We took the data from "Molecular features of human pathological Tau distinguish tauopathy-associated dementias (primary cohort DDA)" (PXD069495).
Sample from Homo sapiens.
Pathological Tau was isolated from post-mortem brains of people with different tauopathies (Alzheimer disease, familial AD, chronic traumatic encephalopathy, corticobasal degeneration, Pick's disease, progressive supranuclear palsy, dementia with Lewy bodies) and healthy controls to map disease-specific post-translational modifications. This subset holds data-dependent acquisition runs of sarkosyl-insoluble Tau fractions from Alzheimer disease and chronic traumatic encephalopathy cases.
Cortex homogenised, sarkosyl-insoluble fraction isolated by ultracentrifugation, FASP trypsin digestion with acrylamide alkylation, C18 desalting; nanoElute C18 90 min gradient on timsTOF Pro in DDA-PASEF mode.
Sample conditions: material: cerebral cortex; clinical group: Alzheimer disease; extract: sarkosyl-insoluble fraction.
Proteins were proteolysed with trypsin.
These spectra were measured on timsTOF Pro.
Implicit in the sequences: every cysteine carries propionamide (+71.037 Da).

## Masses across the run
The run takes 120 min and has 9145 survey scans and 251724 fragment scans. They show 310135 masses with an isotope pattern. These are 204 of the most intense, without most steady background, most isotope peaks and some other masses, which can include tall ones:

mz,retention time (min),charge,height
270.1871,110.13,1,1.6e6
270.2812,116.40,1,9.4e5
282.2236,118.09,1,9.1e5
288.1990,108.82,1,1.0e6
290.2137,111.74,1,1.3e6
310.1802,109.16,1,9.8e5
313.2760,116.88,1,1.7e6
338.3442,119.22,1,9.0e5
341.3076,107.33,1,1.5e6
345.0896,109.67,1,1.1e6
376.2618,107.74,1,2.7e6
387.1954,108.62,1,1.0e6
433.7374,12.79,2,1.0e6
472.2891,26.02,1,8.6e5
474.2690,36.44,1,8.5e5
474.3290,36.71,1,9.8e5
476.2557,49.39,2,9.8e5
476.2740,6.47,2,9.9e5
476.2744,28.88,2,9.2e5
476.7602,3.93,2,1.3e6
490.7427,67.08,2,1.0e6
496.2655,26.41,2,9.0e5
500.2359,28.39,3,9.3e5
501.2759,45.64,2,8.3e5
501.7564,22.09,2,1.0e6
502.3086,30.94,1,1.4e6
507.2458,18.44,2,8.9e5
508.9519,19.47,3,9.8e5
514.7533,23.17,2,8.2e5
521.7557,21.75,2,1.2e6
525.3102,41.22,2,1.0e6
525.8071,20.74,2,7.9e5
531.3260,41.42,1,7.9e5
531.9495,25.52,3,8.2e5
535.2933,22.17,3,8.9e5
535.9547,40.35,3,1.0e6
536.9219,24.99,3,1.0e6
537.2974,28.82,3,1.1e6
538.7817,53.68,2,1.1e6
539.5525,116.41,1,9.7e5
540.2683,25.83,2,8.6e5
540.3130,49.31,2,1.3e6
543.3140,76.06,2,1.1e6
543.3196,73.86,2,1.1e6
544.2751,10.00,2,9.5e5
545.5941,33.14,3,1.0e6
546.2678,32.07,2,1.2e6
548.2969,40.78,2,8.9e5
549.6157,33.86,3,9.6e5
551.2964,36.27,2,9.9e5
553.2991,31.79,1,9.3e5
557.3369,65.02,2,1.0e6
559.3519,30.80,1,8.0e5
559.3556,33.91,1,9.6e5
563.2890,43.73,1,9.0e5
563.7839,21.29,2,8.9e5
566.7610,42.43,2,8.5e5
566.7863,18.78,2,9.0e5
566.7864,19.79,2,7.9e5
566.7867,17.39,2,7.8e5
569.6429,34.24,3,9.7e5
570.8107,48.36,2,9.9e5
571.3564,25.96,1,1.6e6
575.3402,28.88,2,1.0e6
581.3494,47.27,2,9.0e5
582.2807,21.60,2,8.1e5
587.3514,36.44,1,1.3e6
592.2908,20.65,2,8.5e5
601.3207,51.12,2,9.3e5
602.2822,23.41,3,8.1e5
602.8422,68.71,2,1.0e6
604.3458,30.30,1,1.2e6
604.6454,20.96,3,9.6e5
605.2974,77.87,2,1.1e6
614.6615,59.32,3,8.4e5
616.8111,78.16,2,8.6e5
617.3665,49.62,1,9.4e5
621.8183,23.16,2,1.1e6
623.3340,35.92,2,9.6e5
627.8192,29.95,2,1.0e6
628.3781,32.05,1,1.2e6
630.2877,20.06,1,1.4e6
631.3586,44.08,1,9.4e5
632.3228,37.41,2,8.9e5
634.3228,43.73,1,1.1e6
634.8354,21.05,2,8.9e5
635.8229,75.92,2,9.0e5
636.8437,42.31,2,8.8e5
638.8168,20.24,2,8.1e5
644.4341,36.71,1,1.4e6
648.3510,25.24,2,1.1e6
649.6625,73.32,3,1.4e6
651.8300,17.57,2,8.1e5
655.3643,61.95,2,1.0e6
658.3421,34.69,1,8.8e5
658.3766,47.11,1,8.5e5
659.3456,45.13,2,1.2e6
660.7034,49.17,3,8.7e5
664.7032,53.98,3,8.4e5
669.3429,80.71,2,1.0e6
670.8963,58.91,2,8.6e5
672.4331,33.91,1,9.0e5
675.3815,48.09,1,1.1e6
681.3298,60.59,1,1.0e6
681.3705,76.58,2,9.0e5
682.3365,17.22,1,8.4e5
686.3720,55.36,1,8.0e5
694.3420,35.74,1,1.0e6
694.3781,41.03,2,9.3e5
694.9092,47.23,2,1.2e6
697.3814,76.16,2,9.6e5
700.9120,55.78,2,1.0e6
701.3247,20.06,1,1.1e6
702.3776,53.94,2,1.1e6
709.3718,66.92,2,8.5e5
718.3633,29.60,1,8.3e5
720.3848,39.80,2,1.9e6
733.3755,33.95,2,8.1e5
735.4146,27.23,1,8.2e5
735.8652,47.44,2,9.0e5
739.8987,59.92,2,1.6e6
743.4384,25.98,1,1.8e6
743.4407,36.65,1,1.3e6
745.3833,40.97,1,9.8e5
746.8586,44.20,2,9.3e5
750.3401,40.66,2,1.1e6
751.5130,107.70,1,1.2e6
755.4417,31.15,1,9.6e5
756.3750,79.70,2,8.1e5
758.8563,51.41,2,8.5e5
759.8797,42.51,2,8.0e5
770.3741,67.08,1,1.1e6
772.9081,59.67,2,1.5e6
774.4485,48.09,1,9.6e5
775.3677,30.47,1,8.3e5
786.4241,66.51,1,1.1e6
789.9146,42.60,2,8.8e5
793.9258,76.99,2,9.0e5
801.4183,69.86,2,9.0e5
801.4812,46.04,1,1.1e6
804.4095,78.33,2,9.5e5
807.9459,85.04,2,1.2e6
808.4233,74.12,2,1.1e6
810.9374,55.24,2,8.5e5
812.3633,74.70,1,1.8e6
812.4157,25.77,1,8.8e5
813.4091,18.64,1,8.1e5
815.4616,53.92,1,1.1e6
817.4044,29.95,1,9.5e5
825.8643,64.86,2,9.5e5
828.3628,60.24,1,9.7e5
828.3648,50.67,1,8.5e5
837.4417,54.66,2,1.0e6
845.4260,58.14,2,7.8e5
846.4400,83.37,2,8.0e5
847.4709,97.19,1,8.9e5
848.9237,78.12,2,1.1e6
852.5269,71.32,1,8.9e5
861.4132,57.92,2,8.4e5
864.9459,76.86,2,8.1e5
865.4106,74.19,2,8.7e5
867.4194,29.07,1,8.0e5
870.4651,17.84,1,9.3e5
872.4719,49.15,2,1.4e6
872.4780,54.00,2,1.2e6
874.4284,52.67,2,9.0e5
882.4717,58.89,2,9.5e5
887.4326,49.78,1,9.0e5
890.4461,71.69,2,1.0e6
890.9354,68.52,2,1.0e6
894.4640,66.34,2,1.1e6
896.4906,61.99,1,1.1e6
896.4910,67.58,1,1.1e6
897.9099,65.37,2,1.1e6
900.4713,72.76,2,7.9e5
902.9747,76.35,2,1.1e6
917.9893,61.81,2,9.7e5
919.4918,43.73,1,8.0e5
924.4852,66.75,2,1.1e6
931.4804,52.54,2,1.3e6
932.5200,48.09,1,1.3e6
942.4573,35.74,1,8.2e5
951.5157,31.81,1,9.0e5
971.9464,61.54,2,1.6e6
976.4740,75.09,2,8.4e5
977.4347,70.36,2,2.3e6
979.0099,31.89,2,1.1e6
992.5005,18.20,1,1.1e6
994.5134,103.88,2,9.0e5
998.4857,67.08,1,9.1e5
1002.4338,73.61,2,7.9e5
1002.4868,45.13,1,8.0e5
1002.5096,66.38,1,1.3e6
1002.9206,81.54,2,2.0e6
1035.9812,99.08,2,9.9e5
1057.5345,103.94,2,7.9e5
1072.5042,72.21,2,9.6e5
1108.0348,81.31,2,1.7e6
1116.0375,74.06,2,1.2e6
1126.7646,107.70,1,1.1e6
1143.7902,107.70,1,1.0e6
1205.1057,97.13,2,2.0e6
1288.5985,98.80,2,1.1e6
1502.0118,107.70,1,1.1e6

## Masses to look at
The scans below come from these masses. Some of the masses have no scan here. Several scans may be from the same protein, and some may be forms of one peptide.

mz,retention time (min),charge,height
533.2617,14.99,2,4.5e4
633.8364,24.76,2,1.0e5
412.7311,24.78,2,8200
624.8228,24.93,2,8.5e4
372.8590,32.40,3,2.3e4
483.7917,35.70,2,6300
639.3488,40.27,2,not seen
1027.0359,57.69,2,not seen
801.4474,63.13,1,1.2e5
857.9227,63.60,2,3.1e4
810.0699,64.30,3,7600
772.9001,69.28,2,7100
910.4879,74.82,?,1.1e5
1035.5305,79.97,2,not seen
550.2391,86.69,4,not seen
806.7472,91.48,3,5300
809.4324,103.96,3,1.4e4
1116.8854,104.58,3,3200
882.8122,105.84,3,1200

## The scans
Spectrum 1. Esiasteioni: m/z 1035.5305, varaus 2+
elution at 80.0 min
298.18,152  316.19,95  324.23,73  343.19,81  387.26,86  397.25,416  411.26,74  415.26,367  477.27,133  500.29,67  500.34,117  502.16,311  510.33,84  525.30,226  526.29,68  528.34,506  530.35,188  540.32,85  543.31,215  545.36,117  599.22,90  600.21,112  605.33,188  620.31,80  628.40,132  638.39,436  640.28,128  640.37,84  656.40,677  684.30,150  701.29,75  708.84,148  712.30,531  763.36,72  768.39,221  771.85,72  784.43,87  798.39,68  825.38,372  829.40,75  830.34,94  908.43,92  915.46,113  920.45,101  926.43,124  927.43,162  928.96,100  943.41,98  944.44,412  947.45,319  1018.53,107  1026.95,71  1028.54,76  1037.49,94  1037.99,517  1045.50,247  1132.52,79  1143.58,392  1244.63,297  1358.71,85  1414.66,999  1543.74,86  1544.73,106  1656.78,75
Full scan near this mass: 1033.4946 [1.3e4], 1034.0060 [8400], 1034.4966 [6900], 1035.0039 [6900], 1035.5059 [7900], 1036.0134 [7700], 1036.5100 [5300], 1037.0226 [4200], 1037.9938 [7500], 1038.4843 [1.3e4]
Assigned peaks: 477.27 y4; 605.33 y5; 768.39 y6; 915.46 y7; 1028.54 y8; 1143.58 y9; 1414.66 y11; 771.85 y12++; 316.19 b3; 415.26 b4; 528.34 b5; 656.40 b6; 763.36 y12-NH3++; 298.18 b3-H2O; 397.25 b4-H2O; 510.33 b5-H2O; 638.39 b6-H2O; 387.26 a4; 500.34 a5; 628.40 a6
Matches:
- ITTVLQPCDLFYQTTQK (prob. 99%)

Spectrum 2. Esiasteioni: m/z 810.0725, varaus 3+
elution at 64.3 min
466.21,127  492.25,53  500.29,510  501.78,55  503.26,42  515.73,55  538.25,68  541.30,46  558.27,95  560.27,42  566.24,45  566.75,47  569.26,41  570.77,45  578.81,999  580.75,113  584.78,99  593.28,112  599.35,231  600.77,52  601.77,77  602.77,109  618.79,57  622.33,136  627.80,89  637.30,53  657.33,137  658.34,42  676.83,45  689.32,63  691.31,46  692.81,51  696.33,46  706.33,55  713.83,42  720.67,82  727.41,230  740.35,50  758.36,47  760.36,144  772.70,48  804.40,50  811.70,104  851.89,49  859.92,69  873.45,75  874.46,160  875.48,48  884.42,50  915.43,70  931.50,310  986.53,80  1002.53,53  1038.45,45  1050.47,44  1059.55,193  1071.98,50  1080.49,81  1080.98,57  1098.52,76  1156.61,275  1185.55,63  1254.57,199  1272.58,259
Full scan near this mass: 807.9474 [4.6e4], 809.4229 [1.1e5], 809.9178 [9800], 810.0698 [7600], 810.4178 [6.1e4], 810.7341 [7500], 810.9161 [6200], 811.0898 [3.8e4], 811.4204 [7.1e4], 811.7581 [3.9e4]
Assigned peaks: 500.29 y4; 599.35 y5; 727.41 y6; 931.50 y8; 1002.53 y9; 501.78 y9++; 1059.55 y10; 1156.61 y11; 578.81 y11++; 622.33 y12++; 492.25 b9++; 1098.52 b10; 1185.55 b11; 593.28 b11++; 1272.58 b12; 713.83 b14++; 915.43 b18++; 657.33 y13-NH3++; 1254.57 b12-H2O; 627.80 b12-H2O++; 740.35 b15-H2O++; 804.40 parent-NH3+++; 558.27 int(PGAGFQ)
Matches:
- VITTHTSGWDSSPGAGFQVPEVR (prob. 90%)

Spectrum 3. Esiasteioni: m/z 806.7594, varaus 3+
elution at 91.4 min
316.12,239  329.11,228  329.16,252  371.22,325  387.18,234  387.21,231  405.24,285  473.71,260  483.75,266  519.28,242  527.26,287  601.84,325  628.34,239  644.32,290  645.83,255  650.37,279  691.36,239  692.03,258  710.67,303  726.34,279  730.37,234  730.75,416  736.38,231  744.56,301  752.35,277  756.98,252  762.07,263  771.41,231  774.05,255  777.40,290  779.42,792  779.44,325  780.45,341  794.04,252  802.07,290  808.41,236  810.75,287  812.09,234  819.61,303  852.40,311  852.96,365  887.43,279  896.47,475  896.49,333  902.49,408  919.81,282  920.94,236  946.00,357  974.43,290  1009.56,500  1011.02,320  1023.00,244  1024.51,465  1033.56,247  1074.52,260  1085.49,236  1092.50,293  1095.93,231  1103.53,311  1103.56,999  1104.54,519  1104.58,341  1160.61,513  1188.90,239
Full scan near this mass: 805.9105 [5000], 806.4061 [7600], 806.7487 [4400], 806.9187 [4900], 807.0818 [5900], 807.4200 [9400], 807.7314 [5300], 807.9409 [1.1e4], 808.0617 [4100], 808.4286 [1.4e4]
Assigned peaks: 519.28 y4; 902.49 y8; 779.42 y14++; 852.96 y15++; 896.47 y16++; 946.00 y17++; 1103.56 y20++
Matches:
- VLGEEVSFPLTGCLGQVVEDKK (prob. 90%)

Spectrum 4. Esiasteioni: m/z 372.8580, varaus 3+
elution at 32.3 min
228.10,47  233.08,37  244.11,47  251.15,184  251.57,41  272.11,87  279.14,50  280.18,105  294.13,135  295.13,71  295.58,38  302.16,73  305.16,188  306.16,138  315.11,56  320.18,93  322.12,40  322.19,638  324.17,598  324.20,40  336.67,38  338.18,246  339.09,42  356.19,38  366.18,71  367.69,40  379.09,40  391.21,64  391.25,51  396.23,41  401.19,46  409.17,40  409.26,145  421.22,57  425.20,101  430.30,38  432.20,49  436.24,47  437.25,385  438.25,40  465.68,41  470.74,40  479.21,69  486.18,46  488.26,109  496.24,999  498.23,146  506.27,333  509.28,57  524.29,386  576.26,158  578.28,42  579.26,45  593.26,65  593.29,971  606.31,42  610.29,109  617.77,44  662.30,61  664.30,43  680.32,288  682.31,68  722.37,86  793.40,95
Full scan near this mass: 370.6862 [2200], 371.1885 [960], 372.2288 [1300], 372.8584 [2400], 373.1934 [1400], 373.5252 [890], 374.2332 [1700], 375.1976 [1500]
Assigned peaks: 322.19 y2; 496.24 y3; 593.29 y4; 680.32 y5; 793.40 y6; 324.17 b3; 437.25 b4; 524.29 b5; 305.16 y2-NH3; 479.21 y3-NH3; 576.26 y4-NH3; 662.30 y5-H2O; 306.16 b3-H2O; 506.27 b5-H2O; 409.26 a4; 251.15 int(HL); 294.13 int(CF-CO); 320.18 int(HLS-H2O); 322.12 int(CF); 338.18 int(HLS)
Matches:
- SVHLSPCFR (prob. 99%)

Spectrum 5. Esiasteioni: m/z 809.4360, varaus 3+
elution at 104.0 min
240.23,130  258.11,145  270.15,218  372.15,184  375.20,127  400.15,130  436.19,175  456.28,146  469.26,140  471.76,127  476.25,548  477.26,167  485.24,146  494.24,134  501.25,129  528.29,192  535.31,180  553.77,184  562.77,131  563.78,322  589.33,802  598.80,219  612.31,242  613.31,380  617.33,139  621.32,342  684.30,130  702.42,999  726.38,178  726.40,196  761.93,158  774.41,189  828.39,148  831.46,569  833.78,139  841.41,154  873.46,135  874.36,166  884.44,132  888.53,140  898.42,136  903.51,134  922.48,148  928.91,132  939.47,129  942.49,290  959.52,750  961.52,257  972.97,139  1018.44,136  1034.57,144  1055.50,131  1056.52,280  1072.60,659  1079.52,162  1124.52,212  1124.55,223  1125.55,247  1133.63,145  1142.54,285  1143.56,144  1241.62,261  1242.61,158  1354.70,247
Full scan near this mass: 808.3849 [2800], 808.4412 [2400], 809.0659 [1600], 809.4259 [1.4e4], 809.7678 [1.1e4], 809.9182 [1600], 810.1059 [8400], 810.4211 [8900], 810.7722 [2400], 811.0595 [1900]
Assigned peaks: 589.33 y5; 702.42 y6; 831.46 y7; 959.52 y8; 1072.60 y9; 375.20 b3; 476.25 b4; 613.31 b5; 726.40 b6; 841.41 b7; 1055.50 b9; 1142.54 b10; 1241.62 b11; 621.32 b11++; 1354.70 b12; 942.49 y8-NH3; 528.29 y9-NH3++; 1124.55 b10-H2O; 562.77 b10-H2O++; 612.31 b11-H2O++; 258.11 int(QE); 1125.55 b10-H2O isotope
Matches:
- NLFTHLDDVSVLLQEIITEAR (prob. 99%)

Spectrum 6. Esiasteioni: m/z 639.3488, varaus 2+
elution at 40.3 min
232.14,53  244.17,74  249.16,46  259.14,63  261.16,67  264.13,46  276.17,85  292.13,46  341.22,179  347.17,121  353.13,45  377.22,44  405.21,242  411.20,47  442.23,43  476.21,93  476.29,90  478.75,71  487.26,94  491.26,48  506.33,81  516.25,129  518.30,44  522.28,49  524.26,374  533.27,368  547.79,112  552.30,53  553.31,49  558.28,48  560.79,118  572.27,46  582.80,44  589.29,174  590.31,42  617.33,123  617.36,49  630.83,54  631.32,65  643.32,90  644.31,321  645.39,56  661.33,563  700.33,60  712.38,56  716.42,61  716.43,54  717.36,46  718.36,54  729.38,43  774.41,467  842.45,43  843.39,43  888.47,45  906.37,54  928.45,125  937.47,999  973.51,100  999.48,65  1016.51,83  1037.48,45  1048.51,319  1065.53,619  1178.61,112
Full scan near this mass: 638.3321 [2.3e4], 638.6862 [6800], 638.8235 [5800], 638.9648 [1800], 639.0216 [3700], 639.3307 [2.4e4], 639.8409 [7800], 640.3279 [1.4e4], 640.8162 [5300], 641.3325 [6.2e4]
Assigned peaks: 276.17 y2; 405.21 y3; 533.27 y4; 661.33 y5; 774.41 y6; 937.47 y7; 1065.53 y8; 1178.61 y9; 341.22 b3; 617.36 b5; 259.14 y2-NH3; 516.25 y4-NH3; 643.32 y5-H2O; 644.31 y5-NH3; 1048.51 y8-NH3; 524.26 y8-H2O++; 487.26 b4-NH3; 630.83 parent-NH3++; 264.13 int(QY-CO); 292.13 int(QY); 518.30 int(LQYL)
Matches:
- VLQYLQQETR (prob. 99%)

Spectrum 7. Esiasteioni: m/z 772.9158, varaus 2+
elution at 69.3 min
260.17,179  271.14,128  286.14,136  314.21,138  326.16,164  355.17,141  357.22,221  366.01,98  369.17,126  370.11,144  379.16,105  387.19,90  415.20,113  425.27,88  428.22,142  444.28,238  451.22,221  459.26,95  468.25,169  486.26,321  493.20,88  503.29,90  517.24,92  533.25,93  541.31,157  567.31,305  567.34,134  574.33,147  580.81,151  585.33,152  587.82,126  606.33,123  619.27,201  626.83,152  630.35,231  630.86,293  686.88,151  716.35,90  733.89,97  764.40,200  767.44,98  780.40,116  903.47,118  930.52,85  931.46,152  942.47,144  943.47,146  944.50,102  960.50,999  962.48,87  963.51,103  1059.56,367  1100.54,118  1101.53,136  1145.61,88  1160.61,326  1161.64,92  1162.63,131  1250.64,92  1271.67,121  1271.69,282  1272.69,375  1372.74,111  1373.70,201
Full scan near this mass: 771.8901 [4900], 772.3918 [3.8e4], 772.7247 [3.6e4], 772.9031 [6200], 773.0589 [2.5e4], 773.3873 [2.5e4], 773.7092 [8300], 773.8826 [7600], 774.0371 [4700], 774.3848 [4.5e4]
Assigned peaks: 444.28 y4; 903.47 y7; 960.50 y8; 1059.56 y9; 1160.61 y10; 580.81 y10++; 630.35 y11++; 1372.74 y12; 686.88 y12++; 286.14 b3; 486.26 b5; 585.33 b6; 1101.53 b10; 942.47 y8-H2O; 943.47 y8-NH3; 468.25 b5-H2O; 567.31 b6-H2O; 764.40 parent-NH3++; 314.21 int(IVT); 387.19 int(TVGE)
Matches:
- GDIVTVGECRPLSK (prob. 99%)

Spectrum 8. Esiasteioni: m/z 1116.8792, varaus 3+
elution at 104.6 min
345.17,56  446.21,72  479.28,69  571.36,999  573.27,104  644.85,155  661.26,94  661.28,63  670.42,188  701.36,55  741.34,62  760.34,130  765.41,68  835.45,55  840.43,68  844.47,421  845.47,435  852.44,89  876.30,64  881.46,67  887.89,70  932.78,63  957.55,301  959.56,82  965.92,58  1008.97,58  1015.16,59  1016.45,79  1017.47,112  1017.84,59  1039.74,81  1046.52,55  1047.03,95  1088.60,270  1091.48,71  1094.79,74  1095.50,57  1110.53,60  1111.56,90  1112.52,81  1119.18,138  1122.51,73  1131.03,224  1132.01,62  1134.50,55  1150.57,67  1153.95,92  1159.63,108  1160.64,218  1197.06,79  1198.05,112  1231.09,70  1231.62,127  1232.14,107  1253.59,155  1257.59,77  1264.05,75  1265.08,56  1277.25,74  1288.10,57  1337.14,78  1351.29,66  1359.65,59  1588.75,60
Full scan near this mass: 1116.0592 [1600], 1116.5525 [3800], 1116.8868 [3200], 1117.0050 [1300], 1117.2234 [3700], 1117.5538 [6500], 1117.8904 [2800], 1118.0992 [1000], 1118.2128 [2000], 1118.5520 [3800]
Assigned peaks: 571.36 y5; 670.42 y6; 844.47 y7; 957.55 y8; 479.28 y8++; 1088.60 y9; 1159.63 y10; 765.41 y13++; 1046.52 y18++; 661.26 b6; 760.34 b7; 1016.45 b9; 1257.59 b11; 1588.75 b14; 845.47 y7 isotope
Matches:
- DLTSEDVQQLQSMLGCELQAMLCVPVISR (prob. 90%)

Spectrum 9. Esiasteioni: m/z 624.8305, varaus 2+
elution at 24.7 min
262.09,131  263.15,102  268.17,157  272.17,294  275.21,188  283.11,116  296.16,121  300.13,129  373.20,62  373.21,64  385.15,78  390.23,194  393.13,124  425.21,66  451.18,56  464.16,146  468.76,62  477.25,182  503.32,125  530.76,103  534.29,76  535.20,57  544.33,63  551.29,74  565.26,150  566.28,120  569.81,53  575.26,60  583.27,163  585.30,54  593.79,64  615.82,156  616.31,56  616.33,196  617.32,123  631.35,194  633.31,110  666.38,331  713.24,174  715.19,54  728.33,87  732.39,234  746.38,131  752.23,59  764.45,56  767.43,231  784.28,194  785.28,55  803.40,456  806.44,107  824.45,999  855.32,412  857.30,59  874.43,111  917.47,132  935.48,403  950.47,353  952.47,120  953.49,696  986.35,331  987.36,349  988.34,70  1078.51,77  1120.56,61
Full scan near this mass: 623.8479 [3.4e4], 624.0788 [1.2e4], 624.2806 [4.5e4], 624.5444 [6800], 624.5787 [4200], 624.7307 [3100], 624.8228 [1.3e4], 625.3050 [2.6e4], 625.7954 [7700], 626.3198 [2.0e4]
Assigned peaks: 275.21 y2; 390.23 y3; 503.32 y4; 666.38 y5; 767.43 y6; 824.45 y7; 953.49 y8; 477.25 y8++; 296.16 b3; 425.21 b4; 583.27 b6; 373.21 y3-NH3; 806.44 y7-H2O; 935.48 y8-H2O; 565.26 b6-H2O; 728.33 b7-H2O; 268.17 a3; 615.82 parent-H2O++; 616.31 parent-NH3++; 451.18 int(EGTY); 616.33 parent-H2O++ isotope
Matches:
- [Glu->pyro-Glu]-EAIEGTYIDKK (prob. 75%)

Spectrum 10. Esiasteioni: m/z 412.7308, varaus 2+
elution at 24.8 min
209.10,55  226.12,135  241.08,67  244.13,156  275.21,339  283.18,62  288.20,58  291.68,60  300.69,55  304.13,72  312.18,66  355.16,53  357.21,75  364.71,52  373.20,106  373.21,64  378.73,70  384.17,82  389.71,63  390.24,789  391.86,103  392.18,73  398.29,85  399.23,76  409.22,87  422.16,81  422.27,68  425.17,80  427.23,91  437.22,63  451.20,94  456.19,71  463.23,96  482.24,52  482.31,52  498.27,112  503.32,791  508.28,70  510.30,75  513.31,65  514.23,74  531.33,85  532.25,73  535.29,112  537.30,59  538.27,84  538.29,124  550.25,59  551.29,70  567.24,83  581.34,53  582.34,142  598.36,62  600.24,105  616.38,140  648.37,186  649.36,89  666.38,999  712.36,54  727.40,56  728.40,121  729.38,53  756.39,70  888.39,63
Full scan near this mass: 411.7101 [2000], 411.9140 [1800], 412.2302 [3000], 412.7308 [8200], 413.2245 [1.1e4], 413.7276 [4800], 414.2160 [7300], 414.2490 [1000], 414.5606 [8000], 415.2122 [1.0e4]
Assigned peaks: 275.21 y2; 390.24 y3; 503.32 y4; 666.38 y5; 550.25 b5; 648.37 y5-H2O; 649.36 y5-NH3; 304.13 b3-H2O; 244.13 int(DK); 357.21 int(IDK); 392.18 int(YID)
Matches:
- GTYIDKK (prob. 90%)

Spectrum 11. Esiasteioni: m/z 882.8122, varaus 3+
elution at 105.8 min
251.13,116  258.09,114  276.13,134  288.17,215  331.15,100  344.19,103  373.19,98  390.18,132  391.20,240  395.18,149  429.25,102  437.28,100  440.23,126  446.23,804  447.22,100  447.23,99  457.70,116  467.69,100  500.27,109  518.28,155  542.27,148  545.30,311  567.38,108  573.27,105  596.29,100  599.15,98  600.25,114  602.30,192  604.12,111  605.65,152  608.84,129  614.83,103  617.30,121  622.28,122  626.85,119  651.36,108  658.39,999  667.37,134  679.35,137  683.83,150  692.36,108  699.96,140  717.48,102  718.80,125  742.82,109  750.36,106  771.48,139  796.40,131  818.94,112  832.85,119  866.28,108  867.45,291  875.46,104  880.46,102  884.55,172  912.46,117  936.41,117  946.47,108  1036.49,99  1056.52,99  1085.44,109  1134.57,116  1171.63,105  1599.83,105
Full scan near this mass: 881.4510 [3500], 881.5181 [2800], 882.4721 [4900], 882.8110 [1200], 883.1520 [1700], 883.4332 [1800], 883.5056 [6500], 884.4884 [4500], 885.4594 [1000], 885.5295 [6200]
Assigned peaks: 446.23 y4; 545.30 y5; 658.39 y6; 771.48 y7; 884.55 y8; 391.20 b3; 1599.83 b14; 373.19 b3-H2O; 602.30 b5-H2O
Matches:
- NLYTQPVEAVLEEIYLLIVPSSR (prob. 90%)

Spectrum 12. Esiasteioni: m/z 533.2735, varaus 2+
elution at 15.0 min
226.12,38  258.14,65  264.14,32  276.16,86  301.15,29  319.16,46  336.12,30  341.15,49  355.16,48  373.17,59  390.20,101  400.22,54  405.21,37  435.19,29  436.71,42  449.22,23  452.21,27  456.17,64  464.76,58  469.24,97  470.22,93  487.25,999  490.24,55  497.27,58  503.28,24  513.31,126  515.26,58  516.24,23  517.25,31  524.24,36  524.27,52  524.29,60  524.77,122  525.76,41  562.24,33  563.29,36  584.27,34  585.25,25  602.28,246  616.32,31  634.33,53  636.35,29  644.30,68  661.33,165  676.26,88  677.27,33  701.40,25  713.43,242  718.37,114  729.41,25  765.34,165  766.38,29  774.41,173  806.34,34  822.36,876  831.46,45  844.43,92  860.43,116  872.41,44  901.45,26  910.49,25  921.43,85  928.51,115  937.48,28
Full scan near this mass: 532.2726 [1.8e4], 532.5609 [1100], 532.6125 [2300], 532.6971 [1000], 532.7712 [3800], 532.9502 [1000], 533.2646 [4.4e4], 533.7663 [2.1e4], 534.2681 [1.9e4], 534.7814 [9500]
Compared with scan 6, the neutral mass is about 212.15 Da lighter. Shared peaks include scan 6's y2, y6 and y7. Moved by the same mass: scan 6's b5 to 405.21 (b3 here).
Assigned peaks: 276.16 y2; 774.41 y6; 937.48 y7; 469.24 y7++; 405.21 b3; 661.33 b5; 515.26 b4-H2O; 516.24 b4-NH3; 644.30 b5-NH3; 524.27 parent-H2O++
Matches:
- QYLQQETR (prob. 75%)

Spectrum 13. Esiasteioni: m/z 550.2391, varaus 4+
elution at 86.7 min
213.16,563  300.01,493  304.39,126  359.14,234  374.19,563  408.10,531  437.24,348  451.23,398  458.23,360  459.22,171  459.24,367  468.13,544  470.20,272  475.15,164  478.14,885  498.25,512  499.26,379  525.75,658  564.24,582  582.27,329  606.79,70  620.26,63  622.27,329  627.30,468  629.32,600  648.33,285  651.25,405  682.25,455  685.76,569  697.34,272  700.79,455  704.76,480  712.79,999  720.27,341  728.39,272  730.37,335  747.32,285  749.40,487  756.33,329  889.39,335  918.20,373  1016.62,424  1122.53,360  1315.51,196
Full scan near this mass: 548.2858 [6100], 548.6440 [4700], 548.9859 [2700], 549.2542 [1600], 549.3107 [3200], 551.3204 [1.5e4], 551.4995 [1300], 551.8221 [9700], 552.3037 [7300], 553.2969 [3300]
Assigned peaks: no assignments
Matches: unassigned

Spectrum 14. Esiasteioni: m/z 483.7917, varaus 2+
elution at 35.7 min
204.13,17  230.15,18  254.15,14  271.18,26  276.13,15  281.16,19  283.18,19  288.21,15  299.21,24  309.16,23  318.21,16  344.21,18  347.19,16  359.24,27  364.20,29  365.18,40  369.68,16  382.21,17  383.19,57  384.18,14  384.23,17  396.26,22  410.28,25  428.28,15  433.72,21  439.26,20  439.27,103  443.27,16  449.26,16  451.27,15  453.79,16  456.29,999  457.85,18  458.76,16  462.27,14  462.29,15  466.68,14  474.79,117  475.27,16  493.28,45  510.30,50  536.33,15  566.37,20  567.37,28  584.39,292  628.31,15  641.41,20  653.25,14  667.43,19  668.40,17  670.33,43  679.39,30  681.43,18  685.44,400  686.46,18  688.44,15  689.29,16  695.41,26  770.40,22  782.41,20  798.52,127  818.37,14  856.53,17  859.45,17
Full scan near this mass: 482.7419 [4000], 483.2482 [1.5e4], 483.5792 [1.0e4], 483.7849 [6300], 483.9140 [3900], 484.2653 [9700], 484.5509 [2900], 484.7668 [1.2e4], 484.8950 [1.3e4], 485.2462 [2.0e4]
Assigned peaks: 359.24 y3; 456.29 y4; 584.39 y5; 641.41 y6; 383.19 b4; 439.27 y4-NH3; 567.37 y5-NH3; 365.18 b4-H2O; 493.28 b5-H2O; 474.79 parent-H2O++; 283.18 int(PGK)
Matches:
- DLPGKPLAR (prob. 95%)

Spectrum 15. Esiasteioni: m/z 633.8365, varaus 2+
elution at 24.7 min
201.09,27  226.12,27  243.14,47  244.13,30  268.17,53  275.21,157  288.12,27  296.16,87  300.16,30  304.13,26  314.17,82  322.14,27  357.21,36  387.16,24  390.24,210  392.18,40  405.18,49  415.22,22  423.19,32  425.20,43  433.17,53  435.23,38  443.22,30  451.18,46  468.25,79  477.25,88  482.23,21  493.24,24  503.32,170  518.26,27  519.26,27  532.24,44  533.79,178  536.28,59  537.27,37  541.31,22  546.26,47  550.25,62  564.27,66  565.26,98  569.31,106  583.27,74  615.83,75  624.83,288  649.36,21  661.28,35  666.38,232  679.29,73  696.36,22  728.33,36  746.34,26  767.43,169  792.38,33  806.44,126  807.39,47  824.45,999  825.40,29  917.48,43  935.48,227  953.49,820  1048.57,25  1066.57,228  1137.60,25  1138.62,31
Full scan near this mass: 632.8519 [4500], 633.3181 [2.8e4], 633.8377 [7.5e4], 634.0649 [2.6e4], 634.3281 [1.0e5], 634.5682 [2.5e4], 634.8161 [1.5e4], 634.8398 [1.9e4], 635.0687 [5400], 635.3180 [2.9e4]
Compared with scan 10, this peptide measures about 442.21 Da heavier. The two peak together, so the shorter may have broken off the longer in the ion source. Shared peaks include that scan's y2, y3, y4 and y5.
Assigned peaks: 275.21 y2; 390.24 y3; 503.32 y4; 666.38 y5; 767.43 y6; 824.45 y7; 953.49 y8; 477.25 y8++; 1066.57 y9; 533.79 y9++; 569.31 y10++; 201.09 b2; 314.17 b3; 443.22 b4; 649.36 y5-NH3; 806.44 y7-H2O; 935.48 y8-H2O; 468.25 y8-H2O++; 1048.57 y9-H2O; 296.16 b3-H2O; 425.20 b4-H2O; 482.23 b5-H2O; 583.27 b6-H2O; 746.34 b7-H2O; 415.22 a4; 624.83 parent-H2O++; 243.14 int(IE); 288.12 int(EGT); 300.16 int(IEG); 304.13 int(GTY-H2O); 322.14 int(GTY); 357.21 int(IDK); 392.18 int(YID); 435.23 int(GTYI); 451.18 int(EGTY)
Matches:
- EAIEGTYIDKK (prob. 99%)

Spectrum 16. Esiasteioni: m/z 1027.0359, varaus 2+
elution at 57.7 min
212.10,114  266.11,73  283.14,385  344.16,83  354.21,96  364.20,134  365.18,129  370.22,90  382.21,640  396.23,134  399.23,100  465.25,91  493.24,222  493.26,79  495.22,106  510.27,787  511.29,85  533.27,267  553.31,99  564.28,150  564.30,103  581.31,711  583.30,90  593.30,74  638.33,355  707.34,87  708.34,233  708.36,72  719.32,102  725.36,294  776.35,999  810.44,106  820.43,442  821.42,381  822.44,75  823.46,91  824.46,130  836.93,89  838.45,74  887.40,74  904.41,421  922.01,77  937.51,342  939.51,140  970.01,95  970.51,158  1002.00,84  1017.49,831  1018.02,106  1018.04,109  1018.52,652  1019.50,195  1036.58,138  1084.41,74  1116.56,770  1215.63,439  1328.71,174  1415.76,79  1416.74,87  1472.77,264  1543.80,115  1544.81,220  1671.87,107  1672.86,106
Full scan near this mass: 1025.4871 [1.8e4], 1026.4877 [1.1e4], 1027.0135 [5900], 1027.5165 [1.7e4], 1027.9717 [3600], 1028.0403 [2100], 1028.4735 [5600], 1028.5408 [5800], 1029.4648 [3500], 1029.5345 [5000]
Assigned peaks: 533.27 y4; 719.32 y6; 776.35 y7; 904.41 y8; 1017.49 y9; 1116.56 y10; 1215.63 y11; 1328.71 y12; 1415.76 y13; 1472.77 y14; 1543.80 y15; 1671.87 y16; 970.01 y19++; 212.10 b2; 283.14 b3; 382.21 b4; 510.27 b5; 581.31 b6; 638.33 b7; 725.36 b8; 838.45 b9; 937.51 b10; 1036.58 b11; 887.40 y8-NH3; 266.11 b3-NH3; 364.20 b4-H2O; 365.18 b4-NH3; 493.24 b5-NH3; 564.28 b6-NH3; 707.34 b8-H2O; 708.34 b8-NH3; 820.43 b9-H2O; 821.42 b9-NH3; 354.21 a4; 553.31 a6; 810.44 a9; 1018.02 parent-H2O++; 1018.52 parent-NH3++; 396.23 int(PAVQ); 970.51 y19++ isotope
Matches:
- NPAVQAGSIVVLQGGEETQR (prob. 99%)

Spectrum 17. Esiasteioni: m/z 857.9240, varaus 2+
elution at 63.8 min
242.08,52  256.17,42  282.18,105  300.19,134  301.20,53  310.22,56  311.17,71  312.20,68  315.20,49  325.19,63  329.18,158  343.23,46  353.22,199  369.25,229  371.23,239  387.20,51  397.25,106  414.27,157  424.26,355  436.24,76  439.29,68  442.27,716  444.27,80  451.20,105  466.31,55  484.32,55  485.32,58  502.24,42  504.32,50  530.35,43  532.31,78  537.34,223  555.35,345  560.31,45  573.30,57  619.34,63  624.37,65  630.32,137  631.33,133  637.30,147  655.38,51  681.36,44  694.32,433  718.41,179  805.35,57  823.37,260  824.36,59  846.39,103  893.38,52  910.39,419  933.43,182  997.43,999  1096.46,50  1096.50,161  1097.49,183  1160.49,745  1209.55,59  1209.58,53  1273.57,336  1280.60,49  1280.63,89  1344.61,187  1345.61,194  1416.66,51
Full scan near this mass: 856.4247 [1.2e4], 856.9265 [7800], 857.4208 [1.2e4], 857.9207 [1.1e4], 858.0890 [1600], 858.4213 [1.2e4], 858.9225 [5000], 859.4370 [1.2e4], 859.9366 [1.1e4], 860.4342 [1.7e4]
Assigned peaks: 451.20 y3; 637.30 y5; 694.32 y6; 823.37 y7; 910.39 y8; 997.43 y9; 1160.49 y10; 1273.57 y11; 1344.61 y12; 300.19 b3; 371.23 b4; 442.27 b5; 555.35 b6; 718.41 b7; 387.20 y3-CH4SO; 630.32 y6-CH4SO; 805.35 y7-H2O; 846.39 y8-CH4SO; 933.43 y9-CH4SO; 1096.50 y10-CH4SO; 1209.58 y11-CH4SO; 282.18 b3-H2O; 353.22 b4-H2O; 424.26 b5-H2O; 537.34 b6-H2O; 414.27 a5; 1097.49 y10-CH4SO isotope; 1345.61 y12 isotope
Matches:
- SVLAALYSSEGSVM[Oxidation]ER (prob. 99%)

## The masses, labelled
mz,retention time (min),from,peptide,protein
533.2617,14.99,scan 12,QYLQQETR (uncertain),"PDE2A, if the peptide is right"
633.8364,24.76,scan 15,EAIEGTYIDKK,RPS11
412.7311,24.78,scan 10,GTYIDKK,RPS11
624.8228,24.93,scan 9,[Glu->pyro-Glu]-EAIEGTYIDKK (uncertain),"RPS11, if the peptide is right"
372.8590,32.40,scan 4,SVHLSPCFR,RPS11
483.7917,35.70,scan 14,DLPGKPLAR,PDE2A
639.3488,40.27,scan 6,VLQYLQQETR,PDE2A
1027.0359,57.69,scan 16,NPAVQAGSIVVLQGGEETQR,PEPD
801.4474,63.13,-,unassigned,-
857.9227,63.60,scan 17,SVLAALYSSEGSVM[Oxidation]ER,PDE2A
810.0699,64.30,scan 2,VITTHTSGWDSSPGAGFQVPEVR,MAP6D1
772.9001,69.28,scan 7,GDIVTVGECRPLSK,RPS11
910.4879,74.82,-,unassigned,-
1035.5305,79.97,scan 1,ITTVLQPCDLFYQTTQK,VPS13A
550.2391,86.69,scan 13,unassigned,-
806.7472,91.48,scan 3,VLGEEVSFPLTGCLGQVVEDKK,PDE2A
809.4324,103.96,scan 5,NLFTHLDDVSVLLQEIITEAR,PDE2A
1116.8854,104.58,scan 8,DLTSEDVQQLQSMLGCELQAMLCVPVISR,PDE2A
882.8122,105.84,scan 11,NLYTQPVEAVLEEIYLLIVPSSR,VPS13A

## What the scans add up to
- Scans 1 and 11: 2 peptides of Intermembrane lipid transfer protein VPS13A (VPS13A, Q96RL7). These scans cover residues 73-95 and 1619-1635 of its 3174 residues.
- Scans 3, 5, 6, 8, 14 and 17: 6 peptides of cGMP-dependent 3',5'-cyclic phosphodiesterase (PDE2A, O00408). These scans cover residues 126-134, 249-258, 283-304, 310-338, 402-422 and 713-728 of its 941 residues. Scan 12 may belong here too.
- Scans 4, 7, 10 and 15: 4 peptides of Small ribosomal subunit protein uS17 (RPS11, P62280). These scans cover residues 49-59, 110-118 and 123-136 of its 158 residues. Scan 9 may belong here too.